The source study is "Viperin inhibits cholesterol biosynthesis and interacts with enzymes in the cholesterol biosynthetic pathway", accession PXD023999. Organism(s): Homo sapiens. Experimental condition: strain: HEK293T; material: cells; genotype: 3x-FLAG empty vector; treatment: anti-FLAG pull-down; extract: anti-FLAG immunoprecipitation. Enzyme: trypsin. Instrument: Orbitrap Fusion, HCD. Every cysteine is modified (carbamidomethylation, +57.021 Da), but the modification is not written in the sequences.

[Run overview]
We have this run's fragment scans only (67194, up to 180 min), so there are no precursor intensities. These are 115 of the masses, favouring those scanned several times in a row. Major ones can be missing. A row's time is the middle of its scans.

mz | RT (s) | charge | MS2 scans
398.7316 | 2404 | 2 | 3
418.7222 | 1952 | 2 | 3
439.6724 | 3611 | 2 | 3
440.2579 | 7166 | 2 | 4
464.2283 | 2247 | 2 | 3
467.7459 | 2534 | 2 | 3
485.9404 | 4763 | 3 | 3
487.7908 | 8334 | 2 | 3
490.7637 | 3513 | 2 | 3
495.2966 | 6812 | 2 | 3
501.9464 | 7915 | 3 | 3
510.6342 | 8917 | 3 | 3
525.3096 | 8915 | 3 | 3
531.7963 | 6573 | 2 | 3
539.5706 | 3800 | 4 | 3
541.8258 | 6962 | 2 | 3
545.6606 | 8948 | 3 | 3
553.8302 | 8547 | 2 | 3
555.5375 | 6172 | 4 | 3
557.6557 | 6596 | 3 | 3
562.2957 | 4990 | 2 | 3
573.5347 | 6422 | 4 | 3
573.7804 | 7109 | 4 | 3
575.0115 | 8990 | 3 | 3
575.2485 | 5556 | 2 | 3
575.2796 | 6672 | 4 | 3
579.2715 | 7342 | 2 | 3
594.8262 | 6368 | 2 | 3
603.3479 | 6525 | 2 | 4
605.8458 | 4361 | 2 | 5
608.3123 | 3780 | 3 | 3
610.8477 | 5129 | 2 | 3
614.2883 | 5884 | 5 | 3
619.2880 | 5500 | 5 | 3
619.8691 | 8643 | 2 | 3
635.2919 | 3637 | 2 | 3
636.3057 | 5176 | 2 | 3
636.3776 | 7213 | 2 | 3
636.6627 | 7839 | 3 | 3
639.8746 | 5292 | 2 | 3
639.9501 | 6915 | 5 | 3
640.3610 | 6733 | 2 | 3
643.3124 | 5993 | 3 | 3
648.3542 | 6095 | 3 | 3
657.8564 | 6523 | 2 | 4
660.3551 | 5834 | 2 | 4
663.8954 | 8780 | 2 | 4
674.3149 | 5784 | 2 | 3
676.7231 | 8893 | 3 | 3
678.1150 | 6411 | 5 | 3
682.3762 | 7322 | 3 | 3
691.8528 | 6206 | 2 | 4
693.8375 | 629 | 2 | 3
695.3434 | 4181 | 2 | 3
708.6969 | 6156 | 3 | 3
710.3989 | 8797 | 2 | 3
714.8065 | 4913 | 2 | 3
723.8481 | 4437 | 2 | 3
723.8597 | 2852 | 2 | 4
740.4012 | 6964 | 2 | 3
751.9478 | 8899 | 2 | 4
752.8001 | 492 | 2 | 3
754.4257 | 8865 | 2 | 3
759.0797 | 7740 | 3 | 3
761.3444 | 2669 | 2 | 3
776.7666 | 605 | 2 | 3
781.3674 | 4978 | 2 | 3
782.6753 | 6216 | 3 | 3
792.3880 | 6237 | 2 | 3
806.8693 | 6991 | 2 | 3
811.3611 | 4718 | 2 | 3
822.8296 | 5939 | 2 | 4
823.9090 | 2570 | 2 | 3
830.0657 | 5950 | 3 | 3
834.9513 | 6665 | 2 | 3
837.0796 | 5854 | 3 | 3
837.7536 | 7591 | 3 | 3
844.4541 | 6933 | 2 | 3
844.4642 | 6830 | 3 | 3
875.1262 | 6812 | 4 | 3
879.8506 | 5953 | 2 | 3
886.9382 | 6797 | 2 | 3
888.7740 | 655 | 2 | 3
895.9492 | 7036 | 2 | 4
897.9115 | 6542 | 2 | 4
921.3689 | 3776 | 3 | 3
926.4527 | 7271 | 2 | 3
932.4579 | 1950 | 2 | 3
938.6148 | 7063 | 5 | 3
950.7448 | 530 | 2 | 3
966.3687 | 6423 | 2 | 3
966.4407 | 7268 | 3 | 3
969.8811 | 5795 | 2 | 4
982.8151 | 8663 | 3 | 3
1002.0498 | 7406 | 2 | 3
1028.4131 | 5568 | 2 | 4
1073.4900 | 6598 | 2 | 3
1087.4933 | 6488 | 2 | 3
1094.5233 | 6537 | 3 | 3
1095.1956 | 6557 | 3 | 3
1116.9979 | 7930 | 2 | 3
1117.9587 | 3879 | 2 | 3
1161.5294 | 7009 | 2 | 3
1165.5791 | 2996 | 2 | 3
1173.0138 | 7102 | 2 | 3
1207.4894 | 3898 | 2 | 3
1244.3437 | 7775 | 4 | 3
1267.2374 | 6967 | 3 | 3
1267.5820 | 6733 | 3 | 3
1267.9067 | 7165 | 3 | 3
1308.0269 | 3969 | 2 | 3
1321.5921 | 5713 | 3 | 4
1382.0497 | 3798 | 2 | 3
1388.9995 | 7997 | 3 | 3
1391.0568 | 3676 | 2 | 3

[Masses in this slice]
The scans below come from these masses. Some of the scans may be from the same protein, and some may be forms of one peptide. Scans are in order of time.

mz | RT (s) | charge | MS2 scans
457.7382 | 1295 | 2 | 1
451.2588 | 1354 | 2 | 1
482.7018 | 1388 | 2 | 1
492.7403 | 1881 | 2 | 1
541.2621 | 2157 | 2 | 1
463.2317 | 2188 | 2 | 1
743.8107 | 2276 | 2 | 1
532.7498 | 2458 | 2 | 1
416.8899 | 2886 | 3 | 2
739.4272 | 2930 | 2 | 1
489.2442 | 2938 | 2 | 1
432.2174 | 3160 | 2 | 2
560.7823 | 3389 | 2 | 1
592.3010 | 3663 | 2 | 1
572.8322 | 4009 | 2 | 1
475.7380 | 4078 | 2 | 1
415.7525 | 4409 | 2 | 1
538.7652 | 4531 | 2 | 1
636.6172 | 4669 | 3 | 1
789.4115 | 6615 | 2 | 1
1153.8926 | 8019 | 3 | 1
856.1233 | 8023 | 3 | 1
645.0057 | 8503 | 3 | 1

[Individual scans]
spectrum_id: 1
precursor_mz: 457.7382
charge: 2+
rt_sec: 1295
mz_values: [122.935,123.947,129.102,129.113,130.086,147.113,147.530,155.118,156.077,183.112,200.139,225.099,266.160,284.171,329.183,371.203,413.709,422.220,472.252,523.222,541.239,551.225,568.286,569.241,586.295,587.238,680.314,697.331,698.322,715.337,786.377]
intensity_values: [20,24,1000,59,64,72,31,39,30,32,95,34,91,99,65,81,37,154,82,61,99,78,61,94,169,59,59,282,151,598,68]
Proposed peptide: AKENTSHK, 0.99
Peak identities: 129.102 y1-H2O; 130.086 y1-NH3; 147.113 y1; 183.112 b2-NH3; 200.139 b2; 225.099 internal SH; 266.160 y2-H2O; 284.171 y2; 329.183 b3; 371.203 y3; 413.709 y7-NH3++; 422.220 y7++; 472.252 y4; 568.286 y5-H2O; 586.295 y5; 697.331 y6-H2O; 715.337 y6

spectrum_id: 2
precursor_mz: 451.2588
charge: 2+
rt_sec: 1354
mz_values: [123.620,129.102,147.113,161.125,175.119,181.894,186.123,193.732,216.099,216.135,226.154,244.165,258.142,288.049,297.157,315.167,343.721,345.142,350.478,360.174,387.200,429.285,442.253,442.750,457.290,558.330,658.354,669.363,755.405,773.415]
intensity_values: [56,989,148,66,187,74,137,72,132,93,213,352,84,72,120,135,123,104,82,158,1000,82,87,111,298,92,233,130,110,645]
Proposed peptide: KSQEGKPK, 0.99
Peak identities: 129.102 y1-H2O; 147.113 y1; 216.135 b2; 226.154 y2-H2O; 244.165 y2; 297.157 internal EGK-H2O; 315.167 internal EGK; 345.142 internal SQE; 429.285 y4; 442.253 precursor-H2O++; 442.750 precursor-NH3++; 558.330 y5; 658.354 b6; 669.363 y6-NH3; 755.405 b7; 773.415 y7

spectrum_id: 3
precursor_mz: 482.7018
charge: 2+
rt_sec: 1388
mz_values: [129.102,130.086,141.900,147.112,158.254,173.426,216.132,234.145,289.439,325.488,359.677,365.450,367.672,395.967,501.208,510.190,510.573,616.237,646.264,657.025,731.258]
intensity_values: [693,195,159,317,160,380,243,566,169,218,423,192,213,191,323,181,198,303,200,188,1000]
Proposed peptide: DDGRGDDSK, 0.99
Peak identities: 129.102 y1-H2O; 130.086 y1-NH3; 147.112 y1; 216.132 y2-H2O; 234.145 y2; 367.672 y7++; 501.208 b5; 616.237 b6; 731.258 b7

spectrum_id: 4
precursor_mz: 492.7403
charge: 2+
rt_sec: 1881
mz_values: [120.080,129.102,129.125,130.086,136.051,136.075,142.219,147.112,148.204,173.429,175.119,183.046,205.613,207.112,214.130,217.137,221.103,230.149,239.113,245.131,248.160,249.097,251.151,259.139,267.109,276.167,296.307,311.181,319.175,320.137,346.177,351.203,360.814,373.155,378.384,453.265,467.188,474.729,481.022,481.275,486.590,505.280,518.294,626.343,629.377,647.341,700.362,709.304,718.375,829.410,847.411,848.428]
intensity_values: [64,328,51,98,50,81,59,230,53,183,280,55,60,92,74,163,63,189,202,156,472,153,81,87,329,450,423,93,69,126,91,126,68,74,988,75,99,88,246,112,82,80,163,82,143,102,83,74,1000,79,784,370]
Proposed peptide: HEAEIETR, 0.99
Peak identities: 175.119 y1; 239.113 a2; 249.097 b2-H2O; 259.139 y2-NH3; 267.109 b2; 276.167 y2; 320.137 b3-H2O; 467.188 b4; 518.294 y4; 647.341 y5; 700.362 y6-H2O; 709.304 b6; 718.375 y6; 829.410 y7-H2O; 847.411 y7

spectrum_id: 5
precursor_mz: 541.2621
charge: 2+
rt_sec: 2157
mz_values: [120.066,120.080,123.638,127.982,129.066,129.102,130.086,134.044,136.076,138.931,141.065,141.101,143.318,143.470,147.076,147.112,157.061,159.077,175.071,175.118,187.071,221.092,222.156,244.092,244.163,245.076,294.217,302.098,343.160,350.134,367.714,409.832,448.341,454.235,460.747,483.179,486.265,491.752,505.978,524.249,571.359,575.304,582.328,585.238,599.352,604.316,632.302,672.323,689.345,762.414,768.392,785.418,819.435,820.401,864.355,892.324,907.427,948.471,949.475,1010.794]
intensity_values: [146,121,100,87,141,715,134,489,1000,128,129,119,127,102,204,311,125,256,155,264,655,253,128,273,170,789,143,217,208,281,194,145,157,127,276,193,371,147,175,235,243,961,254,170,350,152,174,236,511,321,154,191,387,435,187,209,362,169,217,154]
Proposed peptide: KKNDIYGED, 0.99
Peak identities: 134.044 y1; 136.076 imm Y; 245.076 y2-H2O; 302.098 y3-H2O; 343.160 internal NDI; 350.134 internal YGE; 483.179 y4; 486.265 b4; 571.359 a5; 582.328 b5-NH3; 599.352 b5; 762.414 b6; 819.435 b7; 948.471 b8

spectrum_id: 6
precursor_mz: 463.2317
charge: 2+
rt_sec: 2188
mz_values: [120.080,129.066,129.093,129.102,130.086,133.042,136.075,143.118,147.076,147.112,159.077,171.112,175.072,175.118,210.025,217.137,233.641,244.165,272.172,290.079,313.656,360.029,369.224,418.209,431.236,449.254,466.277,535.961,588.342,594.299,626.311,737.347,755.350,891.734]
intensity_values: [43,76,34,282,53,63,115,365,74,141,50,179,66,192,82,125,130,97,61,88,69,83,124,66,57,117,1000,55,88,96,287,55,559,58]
Proposed peptide: AVECPPPR, 0.99
Peak identities: 133.042 imm C(cam); 143.118 a2; 171.112 b2; 175.118 y1; 233.641 y4++; 272.172 y2; 290.079 internal EC; 313.656 y5++; 369.224 y3; 449.254 y4-NH3; 466.277 y4; 626.311 y5; 737.347 y6-H2O; 755.350 y6

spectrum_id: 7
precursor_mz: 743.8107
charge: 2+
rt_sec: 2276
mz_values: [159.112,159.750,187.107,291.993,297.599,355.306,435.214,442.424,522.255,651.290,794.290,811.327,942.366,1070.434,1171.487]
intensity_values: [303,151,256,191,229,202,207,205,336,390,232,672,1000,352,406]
Proposed peptide: VSETQMCESNSSK, 0.99
Peak identities: 159.112 a2; 187.107 b2; 435.214 y4; 522.255 y5; 651.290 y6; 794.290 y7-NH3; 811.327 y7; 942.366 y8; 1070.434 y9; 1171.487 y10

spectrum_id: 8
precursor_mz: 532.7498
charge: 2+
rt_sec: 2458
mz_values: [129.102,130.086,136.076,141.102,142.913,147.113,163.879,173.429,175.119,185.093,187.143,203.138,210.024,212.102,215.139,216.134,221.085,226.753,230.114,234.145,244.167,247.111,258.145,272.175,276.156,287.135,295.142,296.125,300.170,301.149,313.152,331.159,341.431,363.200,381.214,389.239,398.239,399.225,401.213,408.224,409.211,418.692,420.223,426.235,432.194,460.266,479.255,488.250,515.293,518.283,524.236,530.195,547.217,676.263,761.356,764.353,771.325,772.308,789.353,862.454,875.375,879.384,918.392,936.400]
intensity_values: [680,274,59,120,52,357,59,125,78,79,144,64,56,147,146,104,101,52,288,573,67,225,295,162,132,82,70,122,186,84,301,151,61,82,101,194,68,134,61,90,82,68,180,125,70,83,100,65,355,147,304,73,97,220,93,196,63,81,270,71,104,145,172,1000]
Proposed peptide: KGDMDELEK, 0.99
Peak identities: 129.102 y1-H2O; 130.086 y1-NH3; 147.113 y1; 258.145 y2-H2O; 276.156 y2; 301.149 b3; 389.239 y3; 432.194 b4; 518.283 y4; 524.236 precursor-NH3++; 530.195 b5-NH3; 547.217 b5; 676.263 b6; 761.356 a7; 764.353 y6; 771.325 b7-H2O; 772.308 b7-NH3; 789.353 b7; 879.384 y7; 918.392 b8; 936.400 y8

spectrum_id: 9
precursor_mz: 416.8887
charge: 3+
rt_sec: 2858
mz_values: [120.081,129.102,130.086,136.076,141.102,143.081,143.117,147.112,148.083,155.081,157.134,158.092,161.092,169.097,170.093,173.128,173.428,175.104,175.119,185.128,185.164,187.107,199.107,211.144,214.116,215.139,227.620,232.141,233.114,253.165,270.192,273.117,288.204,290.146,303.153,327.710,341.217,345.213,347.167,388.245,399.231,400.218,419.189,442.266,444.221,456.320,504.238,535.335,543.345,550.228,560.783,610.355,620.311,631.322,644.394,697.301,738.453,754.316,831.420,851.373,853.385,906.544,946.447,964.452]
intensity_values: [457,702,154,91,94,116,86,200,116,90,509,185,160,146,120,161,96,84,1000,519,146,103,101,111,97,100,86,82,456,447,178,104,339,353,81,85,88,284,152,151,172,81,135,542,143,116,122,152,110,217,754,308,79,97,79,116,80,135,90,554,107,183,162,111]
Proposed peptide: KLRPGFMEDR, 0.99
Peak identities: 120.081 imm F; 158.092 y1-NH3; 175.119 y1; 273.117 y2-NH3; 290.146 y2; 341.217 b6-H2O++; 419.189 y3; 504.238 y8++; 535.335 b5-NH3; 550.228 y4; 560.783 y9++; 697.301 y5; 754.316 y6; 851.373 y7

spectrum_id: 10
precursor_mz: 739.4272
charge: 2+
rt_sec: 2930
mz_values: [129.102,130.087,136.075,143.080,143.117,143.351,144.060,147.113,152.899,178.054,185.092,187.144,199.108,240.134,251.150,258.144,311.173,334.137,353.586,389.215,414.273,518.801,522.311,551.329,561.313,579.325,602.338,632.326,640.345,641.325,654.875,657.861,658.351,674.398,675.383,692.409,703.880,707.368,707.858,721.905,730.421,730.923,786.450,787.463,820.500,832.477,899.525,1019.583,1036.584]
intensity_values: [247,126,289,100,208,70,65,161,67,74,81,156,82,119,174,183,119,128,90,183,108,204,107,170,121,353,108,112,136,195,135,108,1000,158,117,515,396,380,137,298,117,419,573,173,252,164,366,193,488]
Proposed peptide: GIGTLHLKPTANQK, 0.99
Peak identities: 129.102 y1-H2O; 130.087 y1-NH3; 143.117 a2; 147.113 y1; 199.108 internal PT; 251.150 internal LH; 258.144 y2-NH3; 311.173 b4-H2O; 389.215 y3; 518.801 y9++; 551.329 a6; 561.313 b6-H2O; 579.325 b6; 602.338 b12++; 640.345 y6-H2O; 641.325 y6-NH3; 657.861 b13-NH3++; 658.351 y6; 674.398 b7-H2O; 692.409 b7; 730.421 precursor-H2O++; 730.923 precursor-NH3++; 786.450 y7; 820.500 b8; 899.525 y8; 1019.583 y9-NH3; 1036.584 y9

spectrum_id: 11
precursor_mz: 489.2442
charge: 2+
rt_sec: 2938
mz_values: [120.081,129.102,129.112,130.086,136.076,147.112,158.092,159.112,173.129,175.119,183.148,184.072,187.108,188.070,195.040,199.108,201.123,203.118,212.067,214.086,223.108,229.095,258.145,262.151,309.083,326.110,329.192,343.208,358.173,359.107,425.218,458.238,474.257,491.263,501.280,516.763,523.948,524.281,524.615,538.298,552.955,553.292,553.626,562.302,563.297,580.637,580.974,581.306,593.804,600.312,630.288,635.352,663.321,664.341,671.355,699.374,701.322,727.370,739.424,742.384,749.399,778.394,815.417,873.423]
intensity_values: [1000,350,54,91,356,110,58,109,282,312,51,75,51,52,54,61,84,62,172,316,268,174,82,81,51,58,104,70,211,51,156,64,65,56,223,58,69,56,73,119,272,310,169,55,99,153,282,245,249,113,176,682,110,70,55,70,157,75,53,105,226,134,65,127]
Proposed peptide: NNNPLYSR, 0.99
Peak identities: 129.112 imm R; 136.076 imm Y; 158.092 y1-NH3; 175.119 y1; 212.067 b2-NH3; 229.095 b2; 262.151 y2; 326.110 b3-NH3; 425.218 y3; 538.298 y4; 635.352 y5; 749.399 y6

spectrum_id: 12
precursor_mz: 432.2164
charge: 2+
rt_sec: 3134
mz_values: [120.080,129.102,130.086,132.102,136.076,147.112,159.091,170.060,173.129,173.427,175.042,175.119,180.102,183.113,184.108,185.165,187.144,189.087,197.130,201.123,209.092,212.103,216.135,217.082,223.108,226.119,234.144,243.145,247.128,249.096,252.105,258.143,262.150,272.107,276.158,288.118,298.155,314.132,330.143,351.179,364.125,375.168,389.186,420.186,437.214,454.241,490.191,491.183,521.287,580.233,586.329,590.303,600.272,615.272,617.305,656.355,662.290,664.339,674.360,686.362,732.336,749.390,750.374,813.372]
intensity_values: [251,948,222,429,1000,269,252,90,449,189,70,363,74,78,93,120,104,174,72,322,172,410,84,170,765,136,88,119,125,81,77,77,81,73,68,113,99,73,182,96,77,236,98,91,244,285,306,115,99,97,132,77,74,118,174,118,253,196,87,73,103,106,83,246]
Proposed peptide: KNPNYDL, 0.95
Peak identities: 132.102 y1; 136.076 imm Y; 226.119 b2-NH3; 243.145 b2; 247.128 y2; 375.168 internal PNY; 437.214 b4-NH3; 454.241 b4; 490.191 internal PNYD; 600.272 b5-NH3; 617.305 b5; 732.336 b6

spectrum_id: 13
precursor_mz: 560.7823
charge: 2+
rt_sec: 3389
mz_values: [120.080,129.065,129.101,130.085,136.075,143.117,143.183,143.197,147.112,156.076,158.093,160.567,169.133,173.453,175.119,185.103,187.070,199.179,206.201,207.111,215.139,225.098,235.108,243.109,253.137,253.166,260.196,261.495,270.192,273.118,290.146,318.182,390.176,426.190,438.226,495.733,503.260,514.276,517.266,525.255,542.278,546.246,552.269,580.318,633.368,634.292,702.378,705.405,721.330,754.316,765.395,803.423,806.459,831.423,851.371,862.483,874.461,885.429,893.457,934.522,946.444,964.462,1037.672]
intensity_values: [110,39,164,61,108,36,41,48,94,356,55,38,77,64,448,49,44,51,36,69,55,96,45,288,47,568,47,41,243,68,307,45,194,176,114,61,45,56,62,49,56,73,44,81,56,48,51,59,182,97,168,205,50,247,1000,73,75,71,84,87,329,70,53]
Relative to scan 9, the neutral mass is about 128.09 Da lighter. The peaks in common include that scan's y1, y2, y6 and y7.
Proposed peptide: LRPGFMEDR, 0.99
Peak identities: 120.080 imm F; 158.093 y1-NH3; 175.119 y1; 253.166 b2-NH3; 270.192 b2; 273.118 y2-NH3; 290.146 y2; 426.190 y7++; 495.733 y8-NH3++; 552.269 precursor-NH3++; 702.378 b6; 754.316 y6; 803.423 a7; 831.423 b7; 851.371 y7; 946.444 b8

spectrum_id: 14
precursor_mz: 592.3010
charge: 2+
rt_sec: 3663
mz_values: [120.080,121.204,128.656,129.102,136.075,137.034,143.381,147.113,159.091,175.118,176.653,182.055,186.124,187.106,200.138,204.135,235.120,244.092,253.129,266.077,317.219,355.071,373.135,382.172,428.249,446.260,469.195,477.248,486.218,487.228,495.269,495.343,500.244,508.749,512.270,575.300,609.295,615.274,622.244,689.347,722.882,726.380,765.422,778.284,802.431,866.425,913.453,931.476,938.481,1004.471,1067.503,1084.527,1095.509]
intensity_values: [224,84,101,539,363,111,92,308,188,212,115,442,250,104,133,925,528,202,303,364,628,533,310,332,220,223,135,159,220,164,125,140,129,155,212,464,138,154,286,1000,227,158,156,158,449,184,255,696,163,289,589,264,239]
Proposed peptide: VH[+15.9949]ELNEEIGK, 0.90
Peak identities: 129.102 y1-H2O; 147.113 y1; 186.124 y2-H2O; 187.106 y2-NH3; 204.135 y2; 235.120 b2-H2O; 244.092 internal NE; 253.129 b2; 317.219 y3; 373.135 internal NEE; 382.172 b3; 428.249 y4-H2O; 446.260 y4; 477.248 b4-H2O; 486.218 internal ELNE; 575.300 y5; 609.295 b5; 689.347 y6; 802.431 y7; 913.453 y8-H2O; 931.476 y8; 1067.503 y9-NH3; 1084.527 y9

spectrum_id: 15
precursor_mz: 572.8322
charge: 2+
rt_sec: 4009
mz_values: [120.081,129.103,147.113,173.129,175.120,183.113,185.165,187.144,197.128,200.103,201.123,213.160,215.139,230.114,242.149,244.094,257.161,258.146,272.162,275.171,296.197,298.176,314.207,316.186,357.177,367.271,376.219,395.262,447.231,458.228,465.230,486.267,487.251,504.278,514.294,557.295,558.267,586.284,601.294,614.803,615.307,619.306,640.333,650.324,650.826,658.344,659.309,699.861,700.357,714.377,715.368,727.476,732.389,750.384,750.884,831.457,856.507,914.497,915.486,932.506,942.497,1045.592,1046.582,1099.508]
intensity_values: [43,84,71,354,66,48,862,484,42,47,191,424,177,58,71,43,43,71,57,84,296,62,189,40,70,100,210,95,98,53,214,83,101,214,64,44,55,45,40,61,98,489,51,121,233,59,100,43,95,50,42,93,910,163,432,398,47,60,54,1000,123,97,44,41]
Proposed peptide: VLTVIN[+0.9840]QTQK, 0.99
Peak identities: 129.103 y1-H2O; 147.113 y1; 173.129 internal TV-CO; 183.113 internal TV-H2O; 185.165 a2; 187.144 internal LT-CO; 197.128 internal LT-H2O; 201.123 internal TV; 213.160 b2; 215.139 internal LT; 230.114 internal QT; 244.094 internal N[+0.9840]Q; 257.161 y2-H2O; 258.146 y2-NH3; 275.171 y2; 296.197 b3-H2O; 314.207 b3; 357.177 internal IN[+0.9840]Q; 376.219 y3; 395.262 b4-H2O; 458.228 internal IN[+0.9840]QT; 486.267 y4-H2O; 487.251 y4-NH3; 504.278 y4; 514.294 y9-H2O++; 601.294 y5-H2O; 619.306 y5; 714.377 y6-H2O; 715.368 y6-NH3; 732.389 y6; 831.457 y7; 914.497 y8-H2O; 915.486 y8-NH3; 932.506 y8; 1045.592 y9

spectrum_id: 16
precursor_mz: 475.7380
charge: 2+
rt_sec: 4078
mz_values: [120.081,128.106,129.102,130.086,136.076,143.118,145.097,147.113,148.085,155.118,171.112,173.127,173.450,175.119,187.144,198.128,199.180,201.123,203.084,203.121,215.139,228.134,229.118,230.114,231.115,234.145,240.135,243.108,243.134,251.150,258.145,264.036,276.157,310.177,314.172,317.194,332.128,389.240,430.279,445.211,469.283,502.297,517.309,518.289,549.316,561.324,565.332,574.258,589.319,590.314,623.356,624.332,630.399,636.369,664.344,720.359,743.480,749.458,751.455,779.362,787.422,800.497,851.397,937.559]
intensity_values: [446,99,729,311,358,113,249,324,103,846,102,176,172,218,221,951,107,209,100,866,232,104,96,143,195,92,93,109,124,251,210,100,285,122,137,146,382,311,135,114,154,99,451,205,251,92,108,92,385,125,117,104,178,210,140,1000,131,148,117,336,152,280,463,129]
Proposed peptide: VMMAELEK, 0.99
Peak identities: 129.102 y1-H2O; 130.086 y1-NH3; 147.113 y1; 203.121 a2; 231.115 b2; 258.145 y2-H2O; 276.157 y2; 314.172 internal AEL; 332.128 internal MAE; 389.240 y3; 445.211 internal MAEL; 518.289 y4; 589.319 y5; 720.359 y6; 851.397 y7

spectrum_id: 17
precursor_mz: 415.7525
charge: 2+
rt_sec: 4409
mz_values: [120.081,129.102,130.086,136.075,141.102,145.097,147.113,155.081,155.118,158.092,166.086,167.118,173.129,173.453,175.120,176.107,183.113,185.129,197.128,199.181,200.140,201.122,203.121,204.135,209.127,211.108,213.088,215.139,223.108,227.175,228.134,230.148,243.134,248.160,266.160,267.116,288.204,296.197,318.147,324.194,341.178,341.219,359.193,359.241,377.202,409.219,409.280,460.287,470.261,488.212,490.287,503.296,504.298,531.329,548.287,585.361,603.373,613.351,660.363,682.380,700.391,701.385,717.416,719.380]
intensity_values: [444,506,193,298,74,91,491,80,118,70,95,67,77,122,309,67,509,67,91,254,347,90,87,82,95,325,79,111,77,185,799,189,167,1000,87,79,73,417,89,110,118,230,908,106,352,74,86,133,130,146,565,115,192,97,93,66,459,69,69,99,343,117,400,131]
Proposed peptide: LNLLETK, 0.98
Peak identities: 129.102 y1-H2O; 130.086 y1-NH3; 147.113 y1; 199.181 internal LL-CO; 200.140 a2; 211.108 b2-NH3; 215.139 internal LE-CO; 227.175 internal LL; 228.134 b2; 230.148 y2-H2O; 243.134 internal LE; 248.160 y2; 324.194 b3-NH3; 341.219 b3; 359.193 y3-H2O; 377.202 y3; 470.261 internal NLLE; 490.287 y4; 585.361 y5-H2O; 603.373 y5; 700.391 y6-NH3; 717.416 y6

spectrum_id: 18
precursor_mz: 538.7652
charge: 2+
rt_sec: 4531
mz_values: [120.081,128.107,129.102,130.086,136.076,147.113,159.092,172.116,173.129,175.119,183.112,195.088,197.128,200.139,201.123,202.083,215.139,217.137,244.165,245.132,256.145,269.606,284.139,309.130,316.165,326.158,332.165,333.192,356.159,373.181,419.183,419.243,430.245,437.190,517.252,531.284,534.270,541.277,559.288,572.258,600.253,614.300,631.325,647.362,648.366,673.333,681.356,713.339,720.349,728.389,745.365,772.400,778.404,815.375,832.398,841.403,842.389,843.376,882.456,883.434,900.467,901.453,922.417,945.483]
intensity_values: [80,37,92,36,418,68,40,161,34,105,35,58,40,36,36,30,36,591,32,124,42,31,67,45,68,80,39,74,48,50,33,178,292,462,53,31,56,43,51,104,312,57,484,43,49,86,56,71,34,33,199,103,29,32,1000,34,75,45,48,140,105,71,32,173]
Proposed peptide: MLSNPDLMR, 0.99
Peak identities: 173.129 internal LS-CO; 175.119 y1; 183.112 internal LS-H2O; 201.123 internal LS; 202.083 internal SN; 217.137 a2; 245.132 b2; 316.165 y5++; 332.165 b3; 419.243 y3; 534.270 y4; 614.300 y5-NH3; 631.325 y5; 745.365 y6; 815.375 y7-NH3; 832.398 y7; 945.483 y8

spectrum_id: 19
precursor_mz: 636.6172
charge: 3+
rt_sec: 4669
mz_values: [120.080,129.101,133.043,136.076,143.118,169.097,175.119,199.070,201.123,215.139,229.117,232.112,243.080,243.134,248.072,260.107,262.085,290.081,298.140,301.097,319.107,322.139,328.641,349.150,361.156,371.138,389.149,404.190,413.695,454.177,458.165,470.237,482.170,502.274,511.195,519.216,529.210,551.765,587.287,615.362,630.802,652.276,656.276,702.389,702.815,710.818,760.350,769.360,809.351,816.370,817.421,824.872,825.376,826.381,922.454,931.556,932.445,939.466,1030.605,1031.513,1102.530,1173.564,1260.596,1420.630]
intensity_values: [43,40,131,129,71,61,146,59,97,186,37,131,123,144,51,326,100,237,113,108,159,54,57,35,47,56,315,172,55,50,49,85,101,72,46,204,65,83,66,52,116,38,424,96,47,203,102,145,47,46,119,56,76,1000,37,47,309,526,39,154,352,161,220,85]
Proposed peptide: VCEVCSAYLGLHDNDR, 0.99
Peak identities: 133.043 imm C(cam); 136.076 imm Y; 175.119 y1; 201.123 internal EV-CO; 229.117 internal EV; 232.112 a2; 248.072 internal CS; 260.107 b2; 262.085 internal CE-CO; 290.081 internal CE; 301.097 internal CSA-H2O; 319.107 internal CSA; 322.139 internal SAY; 328.641 y5++; 361.156 a3; 371.138 b3-H2O; 389.149 b3; 404.190 y3; 413.695 y7++; 470.237 y8++; 482.170 internal CSAY; 519.216 y4; 551.765 y9++; 587.287 y10++; 630.802 y11++; 656.276 y5; 710.818 y12++; 760.350 y13++; 769.360 y6; 809.351 y7-NH3; 824.872 y14++; 825.376 y14++ M+1; 826.381 y7; 939.466 y8; 1102.530 y9; 1173.564 y10; 1260.596 y11; 1420.630 y12

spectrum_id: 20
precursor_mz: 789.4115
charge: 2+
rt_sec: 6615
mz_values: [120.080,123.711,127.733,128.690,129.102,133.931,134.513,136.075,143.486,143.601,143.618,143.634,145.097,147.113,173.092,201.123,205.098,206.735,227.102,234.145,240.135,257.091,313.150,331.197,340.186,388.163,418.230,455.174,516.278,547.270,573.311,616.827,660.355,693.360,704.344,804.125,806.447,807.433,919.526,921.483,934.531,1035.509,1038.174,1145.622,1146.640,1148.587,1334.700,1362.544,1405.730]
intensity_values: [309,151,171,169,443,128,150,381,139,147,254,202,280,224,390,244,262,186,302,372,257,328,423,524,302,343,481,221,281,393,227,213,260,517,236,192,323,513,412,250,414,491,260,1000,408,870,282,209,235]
Proposed peptide: TAASVLNNFIESPSK, 0.99
Peak identities: 120.080 imm F; 129.102 y1-H2O; 145.097 a2; 147.113 y1; 173.092 b2; 234.145 y2; 313.150 b4-H2O; 331.197 y3; 418.230 y4; 547.270 y5; 660.355 y6; 1035.509 y9; 1148.587 y10; 1334.700 y12; 1405.730 y13

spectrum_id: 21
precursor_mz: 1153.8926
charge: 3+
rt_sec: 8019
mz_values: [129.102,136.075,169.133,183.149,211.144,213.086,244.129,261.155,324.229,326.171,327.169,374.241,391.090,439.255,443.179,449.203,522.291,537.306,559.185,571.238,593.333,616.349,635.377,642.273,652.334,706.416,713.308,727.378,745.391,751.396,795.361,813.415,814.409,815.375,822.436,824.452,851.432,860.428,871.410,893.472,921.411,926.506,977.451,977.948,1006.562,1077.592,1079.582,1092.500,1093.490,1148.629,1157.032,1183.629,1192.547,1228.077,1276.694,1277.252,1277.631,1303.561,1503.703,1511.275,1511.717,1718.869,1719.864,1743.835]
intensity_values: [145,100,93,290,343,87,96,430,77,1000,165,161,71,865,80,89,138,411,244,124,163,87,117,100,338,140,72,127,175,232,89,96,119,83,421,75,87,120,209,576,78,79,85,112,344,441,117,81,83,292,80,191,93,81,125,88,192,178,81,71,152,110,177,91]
Proposed peptide: not identified

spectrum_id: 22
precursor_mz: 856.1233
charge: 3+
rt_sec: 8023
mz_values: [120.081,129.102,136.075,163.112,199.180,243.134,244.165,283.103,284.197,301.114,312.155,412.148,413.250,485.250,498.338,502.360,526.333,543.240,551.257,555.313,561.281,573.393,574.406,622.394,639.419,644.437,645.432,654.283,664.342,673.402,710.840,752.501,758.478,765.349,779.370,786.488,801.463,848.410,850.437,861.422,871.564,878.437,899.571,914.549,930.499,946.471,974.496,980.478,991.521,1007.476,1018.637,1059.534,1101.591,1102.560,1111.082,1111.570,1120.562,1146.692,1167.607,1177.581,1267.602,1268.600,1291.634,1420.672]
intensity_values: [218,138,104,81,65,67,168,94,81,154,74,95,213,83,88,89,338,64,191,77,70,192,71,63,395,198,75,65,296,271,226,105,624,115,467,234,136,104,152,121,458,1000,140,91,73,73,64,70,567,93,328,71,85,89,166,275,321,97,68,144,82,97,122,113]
Proposed peptide: no confident match

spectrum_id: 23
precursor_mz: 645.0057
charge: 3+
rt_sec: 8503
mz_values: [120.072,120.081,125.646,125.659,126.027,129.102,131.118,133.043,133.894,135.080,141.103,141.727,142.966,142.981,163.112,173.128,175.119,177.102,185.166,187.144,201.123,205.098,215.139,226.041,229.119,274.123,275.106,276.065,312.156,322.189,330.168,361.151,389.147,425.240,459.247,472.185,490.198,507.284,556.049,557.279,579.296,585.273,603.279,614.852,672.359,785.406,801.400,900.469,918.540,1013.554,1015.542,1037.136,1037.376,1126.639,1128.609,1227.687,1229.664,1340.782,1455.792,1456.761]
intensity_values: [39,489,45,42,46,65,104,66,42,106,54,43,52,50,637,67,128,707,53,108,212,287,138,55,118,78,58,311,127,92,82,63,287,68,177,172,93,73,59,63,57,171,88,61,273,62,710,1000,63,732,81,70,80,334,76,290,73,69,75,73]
Proposed peptide: GFLCDITLIVENVHFR, 0.99
Peak identities: 120.081 imm F; 133.043 imm C(cam); 175.119 y1; 177.102 a2; 187.144 internal IT-CO; 201.123 internal DI-CO; 205.098 b2; 215.139 internal IT; 229.119 internal DI; 274.123 internal LC; 276.065 internal CD; 312.156 internal DIT-H2O; 322.189 y2; 330.168 internal DIT; 389.147 internal LCD; 459.247 y3; 490.198 internal CDIT; 507.284 y8++; 672.359 y5; 801.400 y6; 900.469 y7; 1013.554 y8; 1126.639 y9; 1227.687 y10; 1340.782 y11; 1455.792 y12; 1456.761 b13-H2O

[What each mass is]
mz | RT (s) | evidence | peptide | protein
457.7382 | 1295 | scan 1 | AKENTSHK | SMC1A
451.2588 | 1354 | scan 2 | KSQEGKPK | CAST
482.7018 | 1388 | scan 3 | DDGRGDDSK | GPATCH8
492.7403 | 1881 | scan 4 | HEAEIETR | SRCAP
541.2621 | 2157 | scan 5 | KKNDIYGED | GDI2
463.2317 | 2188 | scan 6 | AVECPPPR | KARS1
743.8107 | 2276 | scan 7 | VSETQMCESNSSK | GPATCH8
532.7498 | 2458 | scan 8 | KGDMDELEK | SMC1A
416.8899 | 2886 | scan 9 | KLRPGFMEDR | ZNF326
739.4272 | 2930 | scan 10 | GIGTLHLKPTANQK | NUP50
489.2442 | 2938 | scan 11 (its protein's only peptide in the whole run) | NNNPLYSR | NCAPH2 (rests on one peptide)
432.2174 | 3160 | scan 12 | KNPNYDL | PSMD2
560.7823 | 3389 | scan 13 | LRPGFMEDR | ZNF326
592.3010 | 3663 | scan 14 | VH[+15.9949]ELNEEIGK | LUC7L2 (or a close relative)
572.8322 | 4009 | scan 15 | VLTVIN[+0.9840]QTQK | RPL35
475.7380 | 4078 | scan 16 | VMMAELEK | FANCD2
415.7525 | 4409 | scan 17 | LNLLETK | PATL1 (or a close relative)
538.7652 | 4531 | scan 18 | MLSNPDLMR | UBQLN1 (or a close relative)
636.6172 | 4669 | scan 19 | VCEVCSAYLGLHDNDR | LUC7L2 (or a close relative)
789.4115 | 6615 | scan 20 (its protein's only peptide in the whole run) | TAASVLNNFIESPSK | TET2 (rests on one peptide)
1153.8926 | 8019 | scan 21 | unassigned | -
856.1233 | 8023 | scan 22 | unassigned | -
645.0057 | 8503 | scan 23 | GFLCDITLIVENVHFR | ZBTB24

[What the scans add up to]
- Scans 1 and 8: 2 peptides of Structural maintenance of chromosomes protein 1A (SMC1A, Q14683). These scans cover residues 301-308 and 330-338 of its 1233 residues.
- Scans 3 and 7: 2 peptides of G patch domain-containing protein 8 (GPATCH8, Q9UKJ3). These scans cover residues 502-514 and 1051-1059 of its 1502 residues.
- Scans 9 and 13: 2 peptides of DBIRD complex subunit ZNF326 (ZNF326, Q5BKZ1). These scans cover residues 140-149 of its 582 residues.
- Scans 14 and 19: 2 peptides of Putative RNA-binding protein Luc7-like 2 (LUC7L2, Q9Y383). These scans cover residues 126-135 and 189-204 of its 392 residues. Each could also come from a close relative.